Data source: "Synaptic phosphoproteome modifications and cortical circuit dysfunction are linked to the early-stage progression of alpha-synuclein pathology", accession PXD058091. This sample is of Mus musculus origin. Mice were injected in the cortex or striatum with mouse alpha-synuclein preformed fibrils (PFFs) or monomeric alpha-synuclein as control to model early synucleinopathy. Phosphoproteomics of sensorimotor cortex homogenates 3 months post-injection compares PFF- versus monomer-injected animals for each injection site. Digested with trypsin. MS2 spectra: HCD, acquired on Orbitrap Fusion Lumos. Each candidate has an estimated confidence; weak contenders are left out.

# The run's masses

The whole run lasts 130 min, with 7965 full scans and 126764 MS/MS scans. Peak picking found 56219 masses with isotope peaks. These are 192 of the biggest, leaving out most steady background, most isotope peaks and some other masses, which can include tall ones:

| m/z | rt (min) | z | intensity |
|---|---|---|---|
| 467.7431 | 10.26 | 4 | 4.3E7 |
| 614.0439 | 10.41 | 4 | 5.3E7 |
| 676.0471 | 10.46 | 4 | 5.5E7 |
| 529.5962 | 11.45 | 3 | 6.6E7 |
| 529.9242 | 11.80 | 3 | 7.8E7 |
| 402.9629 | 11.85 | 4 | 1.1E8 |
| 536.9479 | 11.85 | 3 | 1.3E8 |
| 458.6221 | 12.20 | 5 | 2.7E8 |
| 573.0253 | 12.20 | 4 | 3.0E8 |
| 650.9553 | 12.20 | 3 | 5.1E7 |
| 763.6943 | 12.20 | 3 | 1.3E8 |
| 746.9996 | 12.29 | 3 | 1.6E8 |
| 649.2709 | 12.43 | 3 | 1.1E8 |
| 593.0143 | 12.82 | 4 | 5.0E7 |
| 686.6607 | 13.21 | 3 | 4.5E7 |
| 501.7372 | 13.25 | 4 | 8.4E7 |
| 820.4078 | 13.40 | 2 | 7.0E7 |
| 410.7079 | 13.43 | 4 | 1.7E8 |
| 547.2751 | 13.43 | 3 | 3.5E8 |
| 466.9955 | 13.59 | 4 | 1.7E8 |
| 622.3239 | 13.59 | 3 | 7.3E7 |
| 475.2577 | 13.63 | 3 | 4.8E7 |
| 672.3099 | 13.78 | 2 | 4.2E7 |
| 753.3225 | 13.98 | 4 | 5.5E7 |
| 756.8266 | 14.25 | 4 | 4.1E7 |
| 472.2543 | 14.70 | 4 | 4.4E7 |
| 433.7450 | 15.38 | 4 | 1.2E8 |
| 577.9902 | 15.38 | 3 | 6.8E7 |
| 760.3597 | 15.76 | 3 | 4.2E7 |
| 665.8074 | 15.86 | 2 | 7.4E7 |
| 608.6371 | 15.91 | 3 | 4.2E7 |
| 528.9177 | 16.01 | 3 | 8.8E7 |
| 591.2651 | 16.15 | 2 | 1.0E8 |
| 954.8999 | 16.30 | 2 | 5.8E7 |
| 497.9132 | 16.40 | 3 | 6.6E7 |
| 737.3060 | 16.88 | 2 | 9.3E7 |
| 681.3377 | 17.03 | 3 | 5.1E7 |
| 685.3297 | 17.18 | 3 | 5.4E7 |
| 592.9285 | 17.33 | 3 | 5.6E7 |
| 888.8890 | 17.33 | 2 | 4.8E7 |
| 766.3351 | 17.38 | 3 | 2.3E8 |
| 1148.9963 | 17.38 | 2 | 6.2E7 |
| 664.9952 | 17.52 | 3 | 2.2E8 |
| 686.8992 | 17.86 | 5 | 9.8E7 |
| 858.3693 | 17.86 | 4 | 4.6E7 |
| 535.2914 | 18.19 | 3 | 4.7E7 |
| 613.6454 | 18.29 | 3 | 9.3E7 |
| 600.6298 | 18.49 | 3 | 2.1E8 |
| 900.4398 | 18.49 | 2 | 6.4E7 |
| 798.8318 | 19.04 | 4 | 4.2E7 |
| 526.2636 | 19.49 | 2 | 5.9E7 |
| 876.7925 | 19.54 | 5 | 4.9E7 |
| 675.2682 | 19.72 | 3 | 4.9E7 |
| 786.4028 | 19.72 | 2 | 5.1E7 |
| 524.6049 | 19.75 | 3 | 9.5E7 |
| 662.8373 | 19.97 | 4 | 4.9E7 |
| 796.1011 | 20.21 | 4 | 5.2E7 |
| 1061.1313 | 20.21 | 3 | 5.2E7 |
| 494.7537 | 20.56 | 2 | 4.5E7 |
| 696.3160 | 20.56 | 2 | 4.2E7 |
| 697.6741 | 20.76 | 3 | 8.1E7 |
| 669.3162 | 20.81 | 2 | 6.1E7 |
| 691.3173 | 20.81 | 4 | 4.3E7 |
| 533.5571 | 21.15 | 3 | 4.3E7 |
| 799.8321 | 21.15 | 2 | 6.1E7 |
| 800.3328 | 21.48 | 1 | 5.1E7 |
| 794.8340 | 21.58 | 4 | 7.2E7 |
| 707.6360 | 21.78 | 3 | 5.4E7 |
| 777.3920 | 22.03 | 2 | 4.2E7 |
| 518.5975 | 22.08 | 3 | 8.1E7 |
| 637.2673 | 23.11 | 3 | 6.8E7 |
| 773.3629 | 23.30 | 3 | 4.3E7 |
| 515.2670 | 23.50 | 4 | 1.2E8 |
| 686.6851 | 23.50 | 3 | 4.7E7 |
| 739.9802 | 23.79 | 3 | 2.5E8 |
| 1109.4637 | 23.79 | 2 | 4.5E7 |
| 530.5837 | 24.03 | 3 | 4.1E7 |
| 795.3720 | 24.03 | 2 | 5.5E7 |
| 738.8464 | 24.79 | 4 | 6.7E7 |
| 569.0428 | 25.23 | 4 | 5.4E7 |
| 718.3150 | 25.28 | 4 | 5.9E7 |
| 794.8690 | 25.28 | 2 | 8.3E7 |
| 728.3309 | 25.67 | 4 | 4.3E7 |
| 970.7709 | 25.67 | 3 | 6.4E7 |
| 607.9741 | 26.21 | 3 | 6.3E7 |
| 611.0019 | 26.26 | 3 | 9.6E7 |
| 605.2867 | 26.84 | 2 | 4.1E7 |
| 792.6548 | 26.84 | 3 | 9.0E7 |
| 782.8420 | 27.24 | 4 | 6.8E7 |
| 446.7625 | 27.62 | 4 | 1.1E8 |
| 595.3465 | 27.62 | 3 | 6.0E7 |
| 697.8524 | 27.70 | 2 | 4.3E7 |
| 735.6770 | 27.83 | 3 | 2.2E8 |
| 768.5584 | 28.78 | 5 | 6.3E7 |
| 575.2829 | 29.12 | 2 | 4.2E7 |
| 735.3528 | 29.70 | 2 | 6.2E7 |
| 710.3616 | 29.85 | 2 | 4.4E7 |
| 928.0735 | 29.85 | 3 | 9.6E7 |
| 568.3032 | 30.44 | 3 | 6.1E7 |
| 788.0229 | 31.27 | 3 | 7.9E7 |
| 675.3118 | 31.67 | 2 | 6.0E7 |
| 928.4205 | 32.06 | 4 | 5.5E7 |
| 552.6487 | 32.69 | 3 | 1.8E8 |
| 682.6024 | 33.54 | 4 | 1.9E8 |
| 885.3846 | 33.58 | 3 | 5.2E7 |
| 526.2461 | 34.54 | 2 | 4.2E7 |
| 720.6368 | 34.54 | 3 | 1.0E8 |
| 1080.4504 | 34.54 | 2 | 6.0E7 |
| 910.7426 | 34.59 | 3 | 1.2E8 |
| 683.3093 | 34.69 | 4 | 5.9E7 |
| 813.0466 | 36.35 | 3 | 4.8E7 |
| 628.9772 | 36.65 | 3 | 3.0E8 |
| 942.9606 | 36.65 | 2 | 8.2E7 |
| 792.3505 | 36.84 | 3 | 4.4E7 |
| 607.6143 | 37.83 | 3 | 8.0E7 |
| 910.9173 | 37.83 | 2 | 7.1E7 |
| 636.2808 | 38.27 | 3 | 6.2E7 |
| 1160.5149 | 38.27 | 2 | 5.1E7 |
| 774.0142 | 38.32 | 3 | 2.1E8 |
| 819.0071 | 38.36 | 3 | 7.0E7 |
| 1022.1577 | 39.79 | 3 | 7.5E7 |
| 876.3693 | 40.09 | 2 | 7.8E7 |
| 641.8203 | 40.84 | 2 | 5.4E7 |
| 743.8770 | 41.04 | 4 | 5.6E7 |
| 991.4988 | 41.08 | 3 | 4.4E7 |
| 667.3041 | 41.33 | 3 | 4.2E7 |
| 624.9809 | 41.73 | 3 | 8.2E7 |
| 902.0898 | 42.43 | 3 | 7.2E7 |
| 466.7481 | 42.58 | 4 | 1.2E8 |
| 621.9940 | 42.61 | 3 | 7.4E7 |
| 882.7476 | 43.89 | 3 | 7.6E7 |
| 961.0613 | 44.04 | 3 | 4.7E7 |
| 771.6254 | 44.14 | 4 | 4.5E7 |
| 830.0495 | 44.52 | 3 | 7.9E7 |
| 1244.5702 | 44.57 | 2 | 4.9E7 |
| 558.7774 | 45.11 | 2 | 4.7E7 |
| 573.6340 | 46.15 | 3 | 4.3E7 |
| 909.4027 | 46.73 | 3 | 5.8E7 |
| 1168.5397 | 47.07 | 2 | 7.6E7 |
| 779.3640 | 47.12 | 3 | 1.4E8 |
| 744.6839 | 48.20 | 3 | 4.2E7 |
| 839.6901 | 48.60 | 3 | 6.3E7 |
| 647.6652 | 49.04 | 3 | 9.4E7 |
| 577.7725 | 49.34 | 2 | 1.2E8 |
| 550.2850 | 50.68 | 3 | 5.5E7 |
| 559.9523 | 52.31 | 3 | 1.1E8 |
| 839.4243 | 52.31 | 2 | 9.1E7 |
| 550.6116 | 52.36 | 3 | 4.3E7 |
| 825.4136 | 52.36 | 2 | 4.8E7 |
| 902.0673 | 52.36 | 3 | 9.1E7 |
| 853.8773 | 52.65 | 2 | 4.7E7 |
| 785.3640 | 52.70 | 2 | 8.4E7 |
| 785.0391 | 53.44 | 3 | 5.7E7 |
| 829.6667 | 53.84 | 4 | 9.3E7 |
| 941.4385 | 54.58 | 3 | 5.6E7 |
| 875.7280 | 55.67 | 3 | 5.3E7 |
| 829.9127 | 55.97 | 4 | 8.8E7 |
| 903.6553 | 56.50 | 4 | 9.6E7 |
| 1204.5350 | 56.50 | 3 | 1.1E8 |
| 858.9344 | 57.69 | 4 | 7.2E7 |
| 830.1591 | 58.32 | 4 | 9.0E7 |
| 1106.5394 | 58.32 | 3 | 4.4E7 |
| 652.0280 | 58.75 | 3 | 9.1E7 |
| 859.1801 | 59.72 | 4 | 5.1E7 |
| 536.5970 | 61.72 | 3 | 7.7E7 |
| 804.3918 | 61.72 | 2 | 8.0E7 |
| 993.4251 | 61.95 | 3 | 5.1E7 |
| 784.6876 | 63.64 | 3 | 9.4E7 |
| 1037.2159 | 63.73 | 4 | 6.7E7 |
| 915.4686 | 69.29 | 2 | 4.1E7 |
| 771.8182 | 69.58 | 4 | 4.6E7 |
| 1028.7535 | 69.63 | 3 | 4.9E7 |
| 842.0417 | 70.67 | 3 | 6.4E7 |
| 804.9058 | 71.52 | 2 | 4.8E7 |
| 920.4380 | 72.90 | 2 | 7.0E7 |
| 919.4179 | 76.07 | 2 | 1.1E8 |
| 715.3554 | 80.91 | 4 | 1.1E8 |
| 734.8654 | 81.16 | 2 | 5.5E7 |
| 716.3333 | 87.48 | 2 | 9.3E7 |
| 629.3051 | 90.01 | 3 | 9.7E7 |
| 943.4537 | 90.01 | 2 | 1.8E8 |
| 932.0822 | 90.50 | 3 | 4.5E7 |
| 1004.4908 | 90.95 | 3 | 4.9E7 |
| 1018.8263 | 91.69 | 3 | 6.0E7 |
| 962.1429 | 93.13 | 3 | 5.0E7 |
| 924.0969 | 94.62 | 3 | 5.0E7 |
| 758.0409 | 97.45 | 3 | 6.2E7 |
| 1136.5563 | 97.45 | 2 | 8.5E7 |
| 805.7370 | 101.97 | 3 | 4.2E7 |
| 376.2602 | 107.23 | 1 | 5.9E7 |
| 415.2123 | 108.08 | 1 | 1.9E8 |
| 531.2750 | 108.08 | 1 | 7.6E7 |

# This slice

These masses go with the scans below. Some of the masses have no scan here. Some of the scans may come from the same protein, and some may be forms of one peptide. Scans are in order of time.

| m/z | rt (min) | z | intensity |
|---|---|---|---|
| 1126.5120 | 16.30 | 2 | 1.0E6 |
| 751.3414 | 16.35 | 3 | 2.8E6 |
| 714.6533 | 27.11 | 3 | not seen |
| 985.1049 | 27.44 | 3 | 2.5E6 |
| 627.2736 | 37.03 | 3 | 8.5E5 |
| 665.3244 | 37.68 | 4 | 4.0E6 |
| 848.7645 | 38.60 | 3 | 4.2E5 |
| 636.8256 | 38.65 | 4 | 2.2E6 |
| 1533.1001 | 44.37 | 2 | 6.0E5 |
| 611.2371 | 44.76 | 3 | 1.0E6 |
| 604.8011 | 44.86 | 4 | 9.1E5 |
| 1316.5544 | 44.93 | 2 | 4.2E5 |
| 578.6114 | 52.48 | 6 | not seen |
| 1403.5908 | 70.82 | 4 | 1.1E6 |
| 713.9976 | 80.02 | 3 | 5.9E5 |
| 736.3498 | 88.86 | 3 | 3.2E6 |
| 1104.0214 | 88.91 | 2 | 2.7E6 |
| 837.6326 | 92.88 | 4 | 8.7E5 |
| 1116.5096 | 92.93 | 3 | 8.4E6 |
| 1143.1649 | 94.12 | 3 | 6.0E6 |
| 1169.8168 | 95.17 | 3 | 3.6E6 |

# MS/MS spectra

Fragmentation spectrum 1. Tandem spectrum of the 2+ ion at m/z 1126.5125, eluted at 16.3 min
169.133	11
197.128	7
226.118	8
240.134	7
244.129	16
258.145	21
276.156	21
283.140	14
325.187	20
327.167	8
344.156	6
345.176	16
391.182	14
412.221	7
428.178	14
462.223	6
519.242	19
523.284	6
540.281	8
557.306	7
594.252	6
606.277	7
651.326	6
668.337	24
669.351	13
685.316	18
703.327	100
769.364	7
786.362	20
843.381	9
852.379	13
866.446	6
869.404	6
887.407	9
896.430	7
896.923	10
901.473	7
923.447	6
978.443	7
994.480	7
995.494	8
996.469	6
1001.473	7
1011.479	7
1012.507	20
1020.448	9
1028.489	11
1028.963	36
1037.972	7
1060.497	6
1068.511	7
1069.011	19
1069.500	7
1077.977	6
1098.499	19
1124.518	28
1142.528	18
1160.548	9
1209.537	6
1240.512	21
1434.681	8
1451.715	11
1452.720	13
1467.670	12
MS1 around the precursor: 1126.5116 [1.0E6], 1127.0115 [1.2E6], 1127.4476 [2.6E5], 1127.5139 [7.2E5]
Suggested sequence: DKTPVQSQQPSATT(ph)PSGADEK
Conf.: 0.95
Could also be: none found
Source protein: 26S proteasome non-ATPase regulatory subunit 2 (Psmd2, Q8VDM4)
Ions assigned:
703.327: y7
668.337: internal PVQSQQ
258.145: y2-H2O
1240.512: y12
276.156: y2
786.362: y8-H3PO4
1012.507: b9
325.187: internal PVQ
1069.011: y20(2+)
519.242: y5
685.316: y7-H2O
1142.528: y12-H3PO4
345.176: b3
244.129: b2
391.182: y3
428.178: internal PSGAD
669.351: b6
1452.720: b14-H3PO4 M+1
1451.715: b14-H3PO4
169.133: internal PV-CO
887.407: y9-H3PO4
540.281: internal PVQSQ
226.118: b2-H2O
995.494: b9-NH3
327.167: b3-H2O
994.480: b9-H2O
606.277: y6
197.128: internal PV
412.221: internal PVQS
462.223: y4
1060.497: y20-NH3(2+)
523.284: b5-H2O
344.156: internal QSQ
866.446: b8-H2O

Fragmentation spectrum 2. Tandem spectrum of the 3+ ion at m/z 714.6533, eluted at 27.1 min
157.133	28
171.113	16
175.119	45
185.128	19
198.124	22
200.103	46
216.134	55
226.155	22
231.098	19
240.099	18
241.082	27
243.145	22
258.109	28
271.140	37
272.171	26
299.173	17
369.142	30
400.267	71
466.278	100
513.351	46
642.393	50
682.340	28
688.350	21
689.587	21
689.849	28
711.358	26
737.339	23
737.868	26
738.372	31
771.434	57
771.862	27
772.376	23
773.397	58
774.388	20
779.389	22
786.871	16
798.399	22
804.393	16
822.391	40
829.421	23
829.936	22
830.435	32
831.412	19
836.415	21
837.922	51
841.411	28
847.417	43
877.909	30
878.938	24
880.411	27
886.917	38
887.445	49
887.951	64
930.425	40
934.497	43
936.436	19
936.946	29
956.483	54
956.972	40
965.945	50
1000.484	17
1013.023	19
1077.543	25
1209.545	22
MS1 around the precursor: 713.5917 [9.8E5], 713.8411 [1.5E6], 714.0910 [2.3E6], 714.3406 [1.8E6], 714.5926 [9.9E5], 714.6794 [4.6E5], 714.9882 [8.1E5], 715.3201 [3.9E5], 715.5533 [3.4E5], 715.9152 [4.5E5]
Suggested sequence: IASETHS(ph)EGSEYEELPKR
Conf.: 0.65
Could also be: IASETHSEGS(ph)EYEELPKR - 0.30
Positional isomers that this scan does not fully resolve.
Source protein: Proline-rich coiled-coil 2B (Prrc2b, F8WHT3)
Ions assigned for the first candidate:
400.267: y3
771.434: y6
965.945: y17-H3PO4(2+)
642.393: y5
513.351: y4
175.119: y1
934.497: y7
930.425: y16-H3PO4(2+)
822.391: y14-H3PO4(2+)
157.133: a2
771.862: y13-H3PO4(2+)
185.128: b2

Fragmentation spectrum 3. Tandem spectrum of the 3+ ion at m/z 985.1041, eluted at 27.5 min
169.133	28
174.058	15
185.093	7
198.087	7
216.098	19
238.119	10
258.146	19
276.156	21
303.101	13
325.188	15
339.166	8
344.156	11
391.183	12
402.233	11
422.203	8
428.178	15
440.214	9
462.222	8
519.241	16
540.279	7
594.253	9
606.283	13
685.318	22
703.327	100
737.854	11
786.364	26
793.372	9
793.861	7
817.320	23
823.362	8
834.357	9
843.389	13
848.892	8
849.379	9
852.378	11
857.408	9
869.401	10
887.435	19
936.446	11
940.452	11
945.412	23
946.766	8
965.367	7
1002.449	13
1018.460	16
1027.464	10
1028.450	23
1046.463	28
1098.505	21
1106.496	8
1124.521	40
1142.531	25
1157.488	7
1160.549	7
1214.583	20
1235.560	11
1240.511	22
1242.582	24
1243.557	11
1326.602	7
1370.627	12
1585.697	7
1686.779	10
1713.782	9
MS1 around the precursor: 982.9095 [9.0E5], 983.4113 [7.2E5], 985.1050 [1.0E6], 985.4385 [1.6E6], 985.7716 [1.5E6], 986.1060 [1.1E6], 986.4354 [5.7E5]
Against scan 1, this peptide measures about 701.28 Da heavier. The peaks in common include that scan's y2, y3, y4, y5, y6, y7 and y12. Shifted by that mass: that scan's b2 to 945.412 (b8 here), b3 to 1046.463 (b9 here), b6 to 1370.627 (b12 here), b9 to 1713.782 (b15 here).
Suggested sequence: (ac)-MEEGGRDKTPVQSQQPSATT(ph)PSGADEK
Conf.: 0.90
Could also be: none found
Source protein: 26S proteasome non-ATPase regulatory subunit 2 (Psmd2, Q8VDM4)
Ions assigned:
703.327: y7
1046.463: b9
786.364: y8-H3PO4
1142.531: y12-H3PO4
1242.582: b11
817.320: b7
1028.450: b9-H2O
945.412: b8
685.318: y7-H2O
1240.511: y12
276.156: y2
1214.583: a11
258.146: y2-H2O
216.098: internal QS
1018.460: a9
519.241: y5
174.058: b1
325.188: internal PVQ
428.178: internal PSGAD
606.283: y6
303.101: b2
391.183: y3
1370.627: b12
940.452: b17-H2O(2+)
344.156: internal QSQ
857.408: b15(2+)
793.372: b14(2+)
1713.782: b15
848.892: b15-NH3(2+)
462.222: y4
540.279: internal PVQSQ
198.087: internal QS-H2O
185.093: internal PS

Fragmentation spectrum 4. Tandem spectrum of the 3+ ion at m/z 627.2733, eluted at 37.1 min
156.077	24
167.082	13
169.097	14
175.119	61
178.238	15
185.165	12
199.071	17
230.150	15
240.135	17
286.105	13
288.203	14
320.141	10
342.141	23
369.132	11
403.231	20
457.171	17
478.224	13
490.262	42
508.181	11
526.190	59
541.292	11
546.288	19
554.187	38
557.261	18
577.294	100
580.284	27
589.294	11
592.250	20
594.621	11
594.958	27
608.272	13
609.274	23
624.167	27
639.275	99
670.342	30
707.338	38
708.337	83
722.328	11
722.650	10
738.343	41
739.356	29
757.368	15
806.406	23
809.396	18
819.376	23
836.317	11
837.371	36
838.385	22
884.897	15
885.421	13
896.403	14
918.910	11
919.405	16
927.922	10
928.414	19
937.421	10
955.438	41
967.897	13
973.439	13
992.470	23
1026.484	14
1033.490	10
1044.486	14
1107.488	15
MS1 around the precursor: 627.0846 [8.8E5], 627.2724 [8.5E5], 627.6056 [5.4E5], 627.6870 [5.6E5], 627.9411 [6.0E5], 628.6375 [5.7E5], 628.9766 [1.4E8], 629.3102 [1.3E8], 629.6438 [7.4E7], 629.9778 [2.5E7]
Suggested sequence: LPATSAESESAVIS(ph)DGEH
Conf.: 0.99
Could also be: none found
Source protein: Hydroxymethylglutaryl-coenzyme A synthase C-terminal domain-containing protein (Hmgcs1, Q3UJQ2)
Ions assigned:
639.275: y6-H3PO4
526.190: y5-H3PO4
955.438: b10-H2O
738.343: y7-H3PO4
670.342: b7
739.356: b8-H2O
624.167: y5
156.077: y1
342.141: y3
457.171: y4
757.368: b8
1044.486: b11
896.403: y9-H3PO4
1026.484: b11-H2O
973.439: b10
369.132: y6(2+)
541.292: b6
594.621: precursor-H3PO4(3+)
836.317: y7
320.141: y6-H3PO4(2+)

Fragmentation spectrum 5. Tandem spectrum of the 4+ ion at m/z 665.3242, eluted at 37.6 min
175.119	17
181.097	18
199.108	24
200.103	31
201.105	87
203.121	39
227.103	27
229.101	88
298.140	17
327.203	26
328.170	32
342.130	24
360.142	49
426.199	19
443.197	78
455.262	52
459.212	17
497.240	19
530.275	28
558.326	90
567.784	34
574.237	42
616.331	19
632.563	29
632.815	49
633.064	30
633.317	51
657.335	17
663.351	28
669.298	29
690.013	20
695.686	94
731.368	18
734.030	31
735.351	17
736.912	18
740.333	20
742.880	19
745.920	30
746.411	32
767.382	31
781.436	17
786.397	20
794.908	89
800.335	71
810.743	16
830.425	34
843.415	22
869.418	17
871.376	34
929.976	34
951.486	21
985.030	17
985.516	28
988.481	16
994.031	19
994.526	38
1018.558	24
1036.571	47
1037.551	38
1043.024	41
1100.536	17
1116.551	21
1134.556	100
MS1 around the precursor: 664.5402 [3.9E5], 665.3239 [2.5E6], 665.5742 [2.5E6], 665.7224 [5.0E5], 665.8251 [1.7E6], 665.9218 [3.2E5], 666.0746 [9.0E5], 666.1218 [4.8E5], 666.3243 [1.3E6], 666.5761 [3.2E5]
Suggested sequence: MPMVDPEAQAPTKQPPKSS(ph)PNTVK
Conf.: 0.70
Could also be: MPMVDPEAQAPTKQPPKS(ph)SPNTVK - 0.15
Positional isomers that this scan does not fully resolve.
Source protein: Muscarinic acetylcholine receptor M1 (Chrm1, P12657)
Ions assigned for the first candidate:
1134.556: y10
695.686: y19(3+)
558.326: y5
794.908: y14(2+)
229.101: b2
201.105: a2
443.197: internal PMVD
800.335: b7
455.262: internal PTKQ
633.317: y23(4+) M+3
632.815: y23(4+) M+1
360.142: b3
1036.571: y10-H3PO4
574.237: b5
1043.024: y19(2+)
994.526: y19-H3PO4(2+) M+1
871.376: b8
567.784: y10(2+)
830.425: y15(2+)
929.976: y17(2+)
328.170: internal PMV
200.103: internal AQ
734.030: y20(3+)
633.064: y23(4+) M+2
745.920: y14-H3PO4(2+)
632.563: y23(4+)
530.275: y14(3+)
227.103: internal PE
327.203: internal PTK
342.130: b3-H2O
199.108: internal PT
1116.551: y10-H2O
786.397: y14-NH3(2+)
426.199: internal PEAQ
994.031: y19-H3PO4(2+)
497.240: internal PEAQA
181.097: internal PT-H2O
1100.536: y20(2+)
298.140: internal PEA
459.212: b4
781.436: y15-H3PO4(2+)

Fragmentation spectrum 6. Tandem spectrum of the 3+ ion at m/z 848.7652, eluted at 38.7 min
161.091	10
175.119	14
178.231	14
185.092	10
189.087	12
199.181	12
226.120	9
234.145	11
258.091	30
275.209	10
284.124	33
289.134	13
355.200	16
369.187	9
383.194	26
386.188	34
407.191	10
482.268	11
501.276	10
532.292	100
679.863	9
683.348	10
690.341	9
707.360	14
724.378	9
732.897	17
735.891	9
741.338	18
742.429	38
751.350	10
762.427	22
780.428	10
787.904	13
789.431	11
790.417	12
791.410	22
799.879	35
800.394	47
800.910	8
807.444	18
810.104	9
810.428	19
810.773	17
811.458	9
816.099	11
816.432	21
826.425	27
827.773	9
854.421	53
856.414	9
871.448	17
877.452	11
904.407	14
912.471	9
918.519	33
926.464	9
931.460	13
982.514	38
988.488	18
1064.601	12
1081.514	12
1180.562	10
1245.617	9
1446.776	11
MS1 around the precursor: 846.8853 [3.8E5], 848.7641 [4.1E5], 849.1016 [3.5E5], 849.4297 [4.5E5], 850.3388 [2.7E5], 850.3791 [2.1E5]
Suggested sequence: M(ox)ERPGPGIKPGEVVATS(ph)PLPC(cam)KK
Conf.: 0.90
Could also be: none found
Source protein: Inositol-3-phosphate synthase 1 (Isyna1, Q9JHU9)
Ions assigned:
532.292: y4
854.421: b8
982.514: b9
742.429: y6
386.188: internal PC(cam)K
918.519: b9-CH4SO
284.124: internal PGE
826.425: a8
383.194: internal PGEV
816.432: precursor-H3PO4(3+) M+1
741.338: b7
732.897: y14-H3PO4(2+)
1081.514: y9
790.417: b8-CH4SO
816.099: precursor-H3PO4(3+)
275.209: y2
369.187: b3-CH4SO
811.458: y7-H3PO4

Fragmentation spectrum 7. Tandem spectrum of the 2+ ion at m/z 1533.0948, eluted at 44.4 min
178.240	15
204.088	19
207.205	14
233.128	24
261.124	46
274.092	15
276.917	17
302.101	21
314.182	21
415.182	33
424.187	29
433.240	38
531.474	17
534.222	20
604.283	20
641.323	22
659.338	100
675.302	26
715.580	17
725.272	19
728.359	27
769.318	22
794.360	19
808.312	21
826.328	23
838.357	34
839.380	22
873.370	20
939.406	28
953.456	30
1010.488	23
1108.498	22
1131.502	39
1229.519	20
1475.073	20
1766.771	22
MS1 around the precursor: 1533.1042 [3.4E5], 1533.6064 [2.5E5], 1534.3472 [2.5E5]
Suggested sequence: LGEDPYYTEN(deam)GGGQGY(ph)SSGPGAS(ph)PETQGK as its M+1 isotope
Conf.: 0.70
Could also be: none found
Source protein: Hematopoietic progenitor cell antigen CD34 (Cd34, Q64314), if the peptide is right
Ions assigned:
659.338: y6
261.124: internal PY
433.240: y4
838.357: b7
415.182: b4
953.456: y10-H3PO4
424.187: internal PYY
939.406: b8
728.359: y7-H3PO4
675.302: b6
233.128: internal PY-CO
1010.488: y11-H3PO4
826.328: y7
641.323: y6-H2O
302.101: internal GED
314.182: y3-H2O
808.312: y7-H2O

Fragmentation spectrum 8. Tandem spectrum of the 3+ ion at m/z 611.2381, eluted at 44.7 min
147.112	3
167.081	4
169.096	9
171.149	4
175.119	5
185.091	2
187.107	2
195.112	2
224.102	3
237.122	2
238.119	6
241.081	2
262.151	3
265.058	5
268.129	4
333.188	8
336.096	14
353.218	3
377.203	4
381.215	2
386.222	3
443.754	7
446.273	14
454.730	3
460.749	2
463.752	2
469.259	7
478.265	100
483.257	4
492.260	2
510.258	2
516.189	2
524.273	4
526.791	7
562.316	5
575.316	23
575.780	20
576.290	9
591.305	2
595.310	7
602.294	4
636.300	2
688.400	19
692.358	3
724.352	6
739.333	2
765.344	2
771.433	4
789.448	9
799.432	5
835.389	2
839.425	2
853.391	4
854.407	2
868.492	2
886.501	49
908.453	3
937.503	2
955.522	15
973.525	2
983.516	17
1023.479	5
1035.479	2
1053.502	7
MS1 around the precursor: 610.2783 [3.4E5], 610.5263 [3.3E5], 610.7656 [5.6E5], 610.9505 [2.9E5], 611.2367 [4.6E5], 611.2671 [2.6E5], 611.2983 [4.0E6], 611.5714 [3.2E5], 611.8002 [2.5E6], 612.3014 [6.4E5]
Suggested sequence: VVS(ph)STS(ph)EEEEAFTEK
Conf.: 0.20
Could also be: VVSS(ph)TS(ph)EEEEAFTEK - 0.20; VVS(ph)S(ph)TSEEEEAFTEK - 0.15; VVSST(ph)S(ph)EEEEAFTEK - 0.10
Positional isomers that this scan does not fully resolve.
Source protein: Oxidation resistance protein 1 (Oxr1, Q4KMM3), if the peptide is right
Ions assigned for the first candidate:
595.310: y5
724.352: y6
524.273: y4
377.203: y3
853.391: y7
171.149: a2
147.112: y1
835.389: y7-H2O

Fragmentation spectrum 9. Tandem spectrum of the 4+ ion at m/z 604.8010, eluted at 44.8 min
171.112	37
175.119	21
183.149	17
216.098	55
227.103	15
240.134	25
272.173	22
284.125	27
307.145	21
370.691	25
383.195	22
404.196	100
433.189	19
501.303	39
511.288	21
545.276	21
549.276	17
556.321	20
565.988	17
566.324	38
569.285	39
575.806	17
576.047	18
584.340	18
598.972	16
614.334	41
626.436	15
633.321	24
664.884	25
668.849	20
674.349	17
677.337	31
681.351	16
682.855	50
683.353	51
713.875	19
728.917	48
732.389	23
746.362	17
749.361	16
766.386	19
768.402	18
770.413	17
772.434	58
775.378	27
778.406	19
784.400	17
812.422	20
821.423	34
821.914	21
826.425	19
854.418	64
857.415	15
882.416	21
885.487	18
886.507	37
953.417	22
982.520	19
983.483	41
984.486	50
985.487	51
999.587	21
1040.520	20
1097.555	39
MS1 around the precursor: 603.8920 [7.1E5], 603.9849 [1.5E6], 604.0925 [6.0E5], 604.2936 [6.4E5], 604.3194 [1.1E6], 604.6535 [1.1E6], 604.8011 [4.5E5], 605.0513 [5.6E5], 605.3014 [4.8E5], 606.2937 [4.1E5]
Relative to scan 6, this peptide measures about 128.10 Da lighter. The peaks in common include that scan's b8 and b9. Moved by the same mass: that scan's y4 to 404.196 (y3 here), y6 to 614.334 (y5 here), y9 to 953.417 (y8 here).
Suggested sequence: M(ox)ERPGPGIKPGEVVATS(ph)PLPC(cam)K
Conf.: 0.95
Could also be: none found
Source protein: Inositol-3-phosphate synthase 1 (Isyna1, Q9JHU9)
Ions assigned:
404.196: y3
854.418: b8
683.353: y6-H3PO4
682.855: b13(2+)
614.334: y5
677.337: b7-CH4SO
284.125: internal PGE
633.321: b12(2+)
732.389: b14(2+)
953.417: y8
383.195: internal PGEV
307.145: y2
668.849: y13-H3PO4(2+)
433.189: b3
826.425: a8
982.520: b9
784.400: y7-H3PO4

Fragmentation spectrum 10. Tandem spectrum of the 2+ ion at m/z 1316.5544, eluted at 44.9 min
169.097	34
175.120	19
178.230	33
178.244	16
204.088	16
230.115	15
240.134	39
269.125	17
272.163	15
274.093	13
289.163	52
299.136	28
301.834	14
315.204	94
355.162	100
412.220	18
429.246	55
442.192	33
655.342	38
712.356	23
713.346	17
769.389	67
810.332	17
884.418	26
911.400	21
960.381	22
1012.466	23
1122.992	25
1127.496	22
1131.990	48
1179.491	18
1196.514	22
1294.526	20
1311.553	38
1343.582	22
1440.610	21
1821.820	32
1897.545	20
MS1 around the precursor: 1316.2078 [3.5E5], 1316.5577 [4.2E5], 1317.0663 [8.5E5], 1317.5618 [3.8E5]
Suggested sequence: SALPAADSPGNLEDS(ph)DQDGGPENPAK
Conf.: 0.99
Could also be: none found
Source protein: Paraneoplastic antigen-like protein 8A (Pnma8a, Q80VM8)
Ions assigned:
355.162: internal PAAD
315.204: y3
769.389: y8
429.246: y4
1131.990: y23-H3PO4(2+)
240.134: internal PAA
1311.553: y13-H3PO4
655.342: y6
169.097: internal PA
442.192: internal PAADS
1821.820: y18-H3PO4
884.418: y9
712.356: y7
1012.466: y10
960.381: y18(2+)
1127.496: y11
1196.514: y12-H3PO4
911.400: y18-H3PO4(2+)
1440.610: y14-H3PO4
412.220: y4-NH3
713.346: b8
269.125: internal PGN
272.163: b3

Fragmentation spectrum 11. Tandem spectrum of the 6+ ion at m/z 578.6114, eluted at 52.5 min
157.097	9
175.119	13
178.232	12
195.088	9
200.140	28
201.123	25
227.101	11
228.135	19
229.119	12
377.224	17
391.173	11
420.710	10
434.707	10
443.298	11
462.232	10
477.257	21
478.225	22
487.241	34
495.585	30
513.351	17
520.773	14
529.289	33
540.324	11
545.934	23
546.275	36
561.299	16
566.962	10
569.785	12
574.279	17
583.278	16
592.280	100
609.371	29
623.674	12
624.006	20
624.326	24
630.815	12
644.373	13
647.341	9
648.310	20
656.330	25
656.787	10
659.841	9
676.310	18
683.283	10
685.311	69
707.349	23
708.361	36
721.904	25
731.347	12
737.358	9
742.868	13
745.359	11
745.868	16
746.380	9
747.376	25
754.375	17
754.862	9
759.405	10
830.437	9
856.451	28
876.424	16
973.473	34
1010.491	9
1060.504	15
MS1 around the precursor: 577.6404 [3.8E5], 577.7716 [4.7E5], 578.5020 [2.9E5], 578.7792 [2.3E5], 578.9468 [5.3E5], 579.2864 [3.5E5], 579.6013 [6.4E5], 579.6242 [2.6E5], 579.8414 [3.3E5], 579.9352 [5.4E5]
Suggested sequence: RPFTNDHSLDEGMGLVHSNTATEHIPS(ph)PAKK
Conf.: 0.90
Could also be: none found
Source protein: Hydroxymethylglutaryl-coenzyme A synthase C-terminal domain-containing protein (Hmgcs1, Q3UJQ2)
Ions assigned:
592.280: b10(2+)
685.311: b12(2+)
609.371: y6-H3PO4
656.330: y18(3+)
707.349: y6
478.225: b8(2+)
676.310: b12-H2O(2+)
583.278: b10-H2O(2+)
731.347: b6
443.298: y4
434.707: b7(2+)
737.358: y13(2+)

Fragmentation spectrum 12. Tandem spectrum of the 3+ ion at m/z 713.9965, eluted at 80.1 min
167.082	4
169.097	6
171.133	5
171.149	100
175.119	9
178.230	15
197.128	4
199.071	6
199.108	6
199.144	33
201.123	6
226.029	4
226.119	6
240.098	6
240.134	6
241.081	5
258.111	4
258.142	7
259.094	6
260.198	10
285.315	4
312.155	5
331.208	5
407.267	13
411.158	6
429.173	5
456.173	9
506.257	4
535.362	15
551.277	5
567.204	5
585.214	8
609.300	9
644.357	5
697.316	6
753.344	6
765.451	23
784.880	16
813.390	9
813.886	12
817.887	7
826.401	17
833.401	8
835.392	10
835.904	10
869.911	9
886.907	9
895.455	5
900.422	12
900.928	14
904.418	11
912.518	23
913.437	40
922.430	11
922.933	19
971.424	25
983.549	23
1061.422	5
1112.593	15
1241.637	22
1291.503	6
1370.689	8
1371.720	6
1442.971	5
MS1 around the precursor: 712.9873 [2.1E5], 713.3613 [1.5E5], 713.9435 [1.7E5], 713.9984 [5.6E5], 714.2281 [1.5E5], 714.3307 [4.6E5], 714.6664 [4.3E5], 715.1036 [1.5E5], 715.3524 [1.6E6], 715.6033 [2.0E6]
Suggested sequence: VVSSTS(ph)EEEEAFTEKFLK
Conf.: 0.90
Could also be: VVSST(ph)SEEEEAFTEKFLK - 0.05
Positional isomers that this scan does not fully resolve.
Source protein: Oxidation resistance protein 1 (Oxr1, Q4KMM3)
Ions assigned for the first candidate:
171.149: a2
199.144: b2
971.424: y16(2+)
912.518: y7
983.549: y8
765.451: y6
1241.637: y10
922.933: y16-H3PO4(2+) M+1
784.880: y13-H3PO4(2+)
1112.593: y9
535.362: y4
407.267: y3
922.430: y16-H3PO4(2+)
835.392: y14-H3PO4(2+)
260.198: y2
1370.689: y11
259.094: internal EE
241.081: internal EE-H2O
506.257: internal FTEK

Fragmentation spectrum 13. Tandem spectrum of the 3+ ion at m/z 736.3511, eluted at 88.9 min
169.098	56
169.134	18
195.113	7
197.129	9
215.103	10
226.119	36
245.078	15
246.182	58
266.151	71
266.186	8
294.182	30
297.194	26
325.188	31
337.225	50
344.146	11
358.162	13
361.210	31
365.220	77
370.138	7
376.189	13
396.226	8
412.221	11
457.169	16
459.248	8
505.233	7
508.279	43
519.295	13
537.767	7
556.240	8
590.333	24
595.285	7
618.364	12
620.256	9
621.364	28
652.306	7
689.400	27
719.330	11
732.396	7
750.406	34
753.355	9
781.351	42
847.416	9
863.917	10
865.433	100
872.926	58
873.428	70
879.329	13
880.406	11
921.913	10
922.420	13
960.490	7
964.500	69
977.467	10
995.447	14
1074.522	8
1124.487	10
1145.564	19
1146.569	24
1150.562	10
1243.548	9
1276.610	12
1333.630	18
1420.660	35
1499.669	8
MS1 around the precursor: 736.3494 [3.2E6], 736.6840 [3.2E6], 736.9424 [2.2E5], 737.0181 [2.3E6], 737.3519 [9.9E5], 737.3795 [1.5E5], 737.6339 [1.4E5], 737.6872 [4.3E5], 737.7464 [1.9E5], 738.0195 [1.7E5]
Suggested sequence: APPVPGAVSGGS(ph)GEVDELFDVK
Conf.: 0.95
Could also be: APPVPGAVS(ph)GGSGEVDELFDVK - 0.05
Positional isomers that this scan does not fully resolve.
Source protein: Coatomer subunit epsilon (Cope, O89079)
Ions assigned for the first candidate:
865.433: y7
365.220: b4
266.151: b3
873.428: y18-H3PO4(2+) M+1
964.500: y8
246.182: y2
872.926: y18-H3PO4(2+)
169.098: b2
337.225: a4
508.279: y4
226.119: internal PGA
1420.660: y14-H3PO4
750.406: y6
361.210: y3
325.188: internal VPGA
294.182: internal PPV
621.364: y5
689.400: b8
590.333: b7
1146.569: b14-H3PO4 M+1
1145.564: b14-H3PO4
1333.630: y13-H3PO4
169.134: internal PV-CO
245.078: internal DE
922.420: y18(2+) M+1
358.162: internal DEL
376.189: internal LFD
519.295: b6
1276.610: y12-H3PO4
344.146: internal EVD
412.221: internal PGAVS
1150.562: y10
921.913: y18(2+)
215.103: internal VD
1243.548: b14
197.129: internal PV
847.416: y7-H2O
505.233: internal DELF
195.113: internal PP
732.396: y6-H2O

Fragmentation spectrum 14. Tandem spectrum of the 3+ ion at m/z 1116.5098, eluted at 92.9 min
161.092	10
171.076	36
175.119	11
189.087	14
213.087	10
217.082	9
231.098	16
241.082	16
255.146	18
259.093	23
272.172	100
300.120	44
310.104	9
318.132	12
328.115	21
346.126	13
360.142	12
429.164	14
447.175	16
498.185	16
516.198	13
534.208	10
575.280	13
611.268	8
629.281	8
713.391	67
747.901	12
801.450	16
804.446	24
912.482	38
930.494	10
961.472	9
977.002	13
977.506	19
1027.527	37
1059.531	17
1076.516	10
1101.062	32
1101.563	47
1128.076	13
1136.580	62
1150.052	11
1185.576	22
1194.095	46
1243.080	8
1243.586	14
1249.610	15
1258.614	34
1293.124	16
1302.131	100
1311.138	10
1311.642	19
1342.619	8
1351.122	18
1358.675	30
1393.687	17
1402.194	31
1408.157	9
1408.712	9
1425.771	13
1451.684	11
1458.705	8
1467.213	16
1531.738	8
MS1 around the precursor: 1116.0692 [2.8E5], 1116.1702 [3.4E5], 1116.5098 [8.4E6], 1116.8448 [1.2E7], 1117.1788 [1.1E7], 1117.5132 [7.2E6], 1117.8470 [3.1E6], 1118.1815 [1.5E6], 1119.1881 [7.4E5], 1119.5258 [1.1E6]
Suggested sequence: STEESLSEDAFTESELS(ph)PIREELLSSEPR
Conf.: 0.99
Could also be: none found
Source protein: Oxidation resistance protein 1 (Oxr1, Q4KMM3)
Ions assigned:
1302.131: y23-H3PO4(2+)
272.172: y2
713.391: y12(2+)
1136.580: y20-H3PO4(2+)
1101.563: y19-H3PO4(2+) M+1
1194.095: y21-H3PO4(2+)
300.120: b3-H2O
912.482: y8-H2O
1027.527: y18-H3PO4(2+)
171.076: b2-H2O
1258.614: y22-H3PO4(2+)
1101.062: y19-H3PO4(2+)
1402.194: y25-H3PO4(2+)
1358.675: y24-H3PO4(2+)
804.446: y14-H3PO4(2+)
259.093: internal EE
1185.576: y20(2+)
328.115: internal EES-H2O
977.506: y17-H3PO4(2+) M+1
1351.122: y23(2+)
255.146: y2-NH3
1059.531: y9
801.450: y7
231.098: internal TE
447.175: b4
241.082: internal EE-H2O
429.164: b4-H2O
189.087: b2
1243.586: y21(2+) M+1
516.198: b5-H2O
1425.771: y12
575.280: y5
346.126: internal EES
977.002: y17-H3PO4(2+)
318.132: b3
360.142: internal TEE
747.901: y13-H3PO4(2+)
175.119: y1
1150.052: y19(2+)
213.087: internal TE-H2O
534.208: b5
1076.516: y18(2+)
161.092: a2
930.494: y8
217.082: internal ES
961.472: y16(2+)
629.281: b6-H2O
1342.619: y23-NH3(2+)
1243.080: y21(2+)

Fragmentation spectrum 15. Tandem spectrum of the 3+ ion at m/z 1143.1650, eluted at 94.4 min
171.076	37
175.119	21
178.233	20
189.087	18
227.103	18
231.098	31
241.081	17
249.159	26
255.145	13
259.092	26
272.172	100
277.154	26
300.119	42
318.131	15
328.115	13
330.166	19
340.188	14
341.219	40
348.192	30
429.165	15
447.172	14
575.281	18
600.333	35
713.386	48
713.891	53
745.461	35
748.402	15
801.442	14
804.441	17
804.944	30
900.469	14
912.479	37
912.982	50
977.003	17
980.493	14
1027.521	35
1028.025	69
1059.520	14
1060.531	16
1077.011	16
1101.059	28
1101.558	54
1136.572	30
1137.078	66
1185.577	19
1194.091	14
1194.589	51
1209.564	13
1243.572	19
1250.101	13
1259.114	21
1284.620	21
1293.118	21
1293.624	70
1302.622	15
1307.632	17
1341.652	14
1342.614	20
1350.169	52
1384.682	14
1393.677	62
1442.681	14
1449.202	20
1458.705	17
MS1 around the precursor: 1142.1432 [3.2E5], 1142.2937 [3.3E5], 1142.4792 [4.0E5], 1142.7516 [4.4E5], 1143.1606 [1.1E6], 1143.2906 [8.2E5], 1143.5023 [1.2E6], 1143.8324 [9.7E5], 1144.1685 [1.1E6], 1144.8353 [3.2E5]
Compared with scan 14, the neutral mass is about 79.97 Da heavier. The peaks in common include that scan's b4, y1, y2, y5, y7, y9, y12(2+) and y20(2+).
Suggested sequence: STEESLS(ph)EDAFTESELS(ph)PIREELLSSEPR
Conf.: 0.60
Could also be: STEES(ph)LSEDAFTESELS(ph)PIREELLSSEPR - 0.40
Positional isomers that this scan does not fully resolve.
Source protein: Oxidation resistance protein 1 (Oxr1, Q4KMM3)
Ions assigned for the first candidate:
272.172: y2
1028.025: y18-H3PO4(2+) M+1
1137.078: y20-H3PO4(2+) M+1
1101.558: y19-H3PO4(2+) M+1
713.891: y12(2+) M+1
713.386: y12(2+)
300.119: b3-H2O
912.479: y8-H2O
171.076: b2-H2O
1027.521: y18-H3PO4(2+)
1136.572: y20-H3PO4(2+)
804.944: y14-H3PO4(2+) M+1
1101.059: y19-H3PO4(2+)
175.119: y1
1185.577: y20(2+)
330.166: internal ESL
189.087: b2
575.281: y5
804.441: y14-H3PO4(2+)
977.003: y17-H3PO4(2+)
1060.531: y9 M+1
429.165: b4-H2O
318.131: b3
1194.091: y21-H3PO4(2+)
447.172: b4
801.442: y7
1059.520: y9
255.145: y2-NH3

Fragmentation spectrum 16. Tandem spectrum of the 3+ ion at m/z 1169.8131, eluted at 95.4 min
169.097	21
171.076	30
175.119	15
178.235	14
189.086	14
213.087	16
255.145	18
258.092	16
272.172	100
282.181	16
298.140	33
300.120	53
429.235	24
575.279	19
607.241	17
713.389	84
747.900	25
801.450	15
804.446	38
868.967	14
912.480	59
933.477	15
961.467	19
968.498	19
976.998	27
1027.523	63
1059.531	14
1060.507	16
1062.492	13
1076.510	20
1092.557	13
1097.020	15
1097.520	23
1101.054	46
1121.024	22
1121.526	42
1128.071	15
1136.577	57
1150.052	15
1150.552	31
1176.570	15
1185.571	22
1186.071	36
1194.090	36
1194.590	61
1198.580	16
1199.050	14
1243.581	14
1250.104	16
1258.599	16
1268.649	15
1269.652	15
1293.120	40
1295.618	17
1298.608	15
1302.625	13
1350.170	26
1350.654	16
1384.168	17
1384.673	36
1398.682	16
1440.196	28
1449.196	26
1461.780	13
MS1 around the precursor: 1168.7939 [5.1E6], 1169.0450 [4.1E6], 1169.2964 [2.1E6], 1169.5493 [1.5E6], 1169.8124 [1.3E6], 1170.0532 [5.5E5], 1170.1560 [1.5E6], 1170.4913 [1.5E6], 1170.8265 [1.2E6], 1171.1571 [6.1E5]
Suggested sequence: STEES(ph)LS(ph)EDAFTESELS(ph)PIREELLSSEPR
Conf.: 0.45
Could also be: S(ph)TEES(ph)LSEDAFTESELS(ph)PIREELLSSEPR - 0.15; ST(ph)EES(ph)LSEDAFTESELS(ph)PIREELLSSEPR - 0.15; S(ph)TEESLS(ph)EDAFTESELS(ph)PIREELLSSEPR - 0.10
Positional isomers that this scan does not fully resolve.
Source protein: Oxidation resistance protein 1 (Oxr1, Q4KMM3)
Ions assigned for the first candidate:
272.172: y2
713.389: y12(2+)
1027.523: y18-H3PO4(2+)
1194.590: y21-H3PO4(2+) M+1
912.480: y8-H2O
1136.577: y20-H3PO4(2+)
300.120: b3-H2O
1101.054: y19-H3PO4(2+)
804.446: y14-H3PO4(2+)
1186.071: y20(2+) M+1
1194.090: y21-H3PO4(2+)
1150.552: y19(2+) M+1
171.076: b2-H2O
976.998: y17-H3PO4(2+)
747.900: y13-H3PO4(2+)
1185.571: y20(2+)
1076.510: y18(2+)
575.279: y5
961.467: y16(2+)
255.145: y2-NH3
1176.570: y20-H2O(2+)
801.450: y7
1150.052: y19(2+)
175.119: y1
1298.608: y22-H2O(2+)
868.967: y15-H3PO4(2+)
189.086: b2
1059.531: y9

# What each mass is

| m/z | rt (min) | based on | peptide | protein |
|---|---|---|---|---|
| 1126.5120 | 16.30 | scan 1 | DKTPVQSQQPSATT(ph)PSGADEK | Psmd2 |
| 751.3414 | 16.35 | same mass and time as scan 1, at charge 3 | DKTPVQSQQPSATT(ph)PSGADEK | Psmd2 |
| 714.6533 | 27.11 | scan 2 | IASETHS(ph)EGSEYEELPKR (site uncertain) | Prrc2b |
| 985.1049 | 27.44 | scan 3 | (ac)-MEEGGRDKTPVQSQQPSATT(ph)PSGADEK | Psmd2 |
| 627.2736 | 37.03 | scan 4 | LPATSAESESAVIS(ph)DGEH | Hmgcs1 |
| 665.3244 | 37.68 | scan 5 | MPMVDPEAQAPTKQPPKSS(ph)PNTVK (site uncertain) | Chrm1 |
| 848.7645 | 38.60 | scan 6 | M(ox)ERPGPGIKPGEVVATS(ph)PLPC(cam)KK | Isyna1 |
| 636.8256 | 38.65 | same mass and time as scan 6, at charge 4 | M(ox)ERPGPGIKPGEVVATS(ph)PLPC(cam)KK | Isyna1 |
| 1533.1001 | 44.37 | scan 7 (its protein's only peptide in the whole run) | LGEDPYYTEN(deam)GGGQGY(ph)SSGPGAS(ph)PETQGK as its M+1 isotope (uncertain) | Cd34, if the peptide is right (rests on one peptide) |
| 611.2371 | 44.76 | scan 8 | VVS(ph)STS(ph)EEEEAFTEK (only a guess) | Oxr1, if the peptide is right |
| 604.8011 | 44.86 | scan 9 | M(ox)ERPGPGIKPGEVVATS(ph)PLPC(cam)K | Isyna1 |
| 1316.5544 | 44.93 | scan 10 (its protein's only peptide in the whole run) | SALPAADSPGNLEDS(ph)DQDGGPENPAK | Pnma8a (rests on one peptide) |
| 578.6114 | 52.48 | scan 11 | RPFTNDHSLDEGMGLVHSNTATEHIPS(ph)PAKK | Hmgcs1 |
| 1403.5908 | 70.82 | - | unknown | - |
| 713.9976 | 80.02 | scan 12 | VVSSTS(ph)EEEEAFTEKFLK (site uncertain) | Oxr1 |
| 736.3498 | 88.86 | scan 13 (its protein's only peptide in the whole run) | APPVPGAVSGGS(ph)GEVDELFDVK (site uncertain) | Cope (rests on one peptide) |
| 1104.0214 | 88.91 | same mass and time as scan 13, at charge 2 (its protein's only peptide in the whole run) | APPVPGAVSGGS(ph)GEVDELFDVK (site uncertain) | Cope (rests on one peptide) |
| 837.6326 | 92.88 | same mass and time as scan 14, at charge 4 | STEESLSEDAFTESELS(ph)PIREELLSSEPR | Oxr1 |
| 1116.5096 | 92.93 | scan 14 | STEESLSEDAFTESELS(ph)PIREELLSSEPR | Oxr1 |
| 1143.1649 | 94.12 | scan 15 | STEESLS(ph)EDAFTESELS(ph)PIREELLSSEPR (site uncertain) | Oxr1 |
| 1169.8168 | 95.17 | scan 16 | STEES(ph)LS(ph)EDAFTESELS(ph)PIREELLSSEPR (site uncertain) | Oxr1 |

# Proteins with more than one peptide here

- Scans 1 and 3: 2 peptides of 26S proteasome non-ATPase regulatory subunit 2 (Psmd2, Q8VDM4). These scans cover residues 1-27 of its 908 residues.
- Scans 4 and 11: 2 peptides of Hydroxymethylglutaryl-coenzyme A synthase C-terminal domain-containing protein (Hmgcs1, Q3UJQ2). These scans cover residues 54-84 and 88-105 of its 105 residues.
- Scans 6 and 9: 2 peptides of Inositol-3-phosphate synthase 1 (Isyna1, Q9JHU9). These scans cover residues 508-530 of its 557 residues.
- Scans 12, 14, 15 and 16: 2 peptides of Oxidation resistance protein 1 (Oxr1, Q4KMM3). These scans cover residues 199-216 and 330-358 of its 866 residues. Scan 8 may belong here too.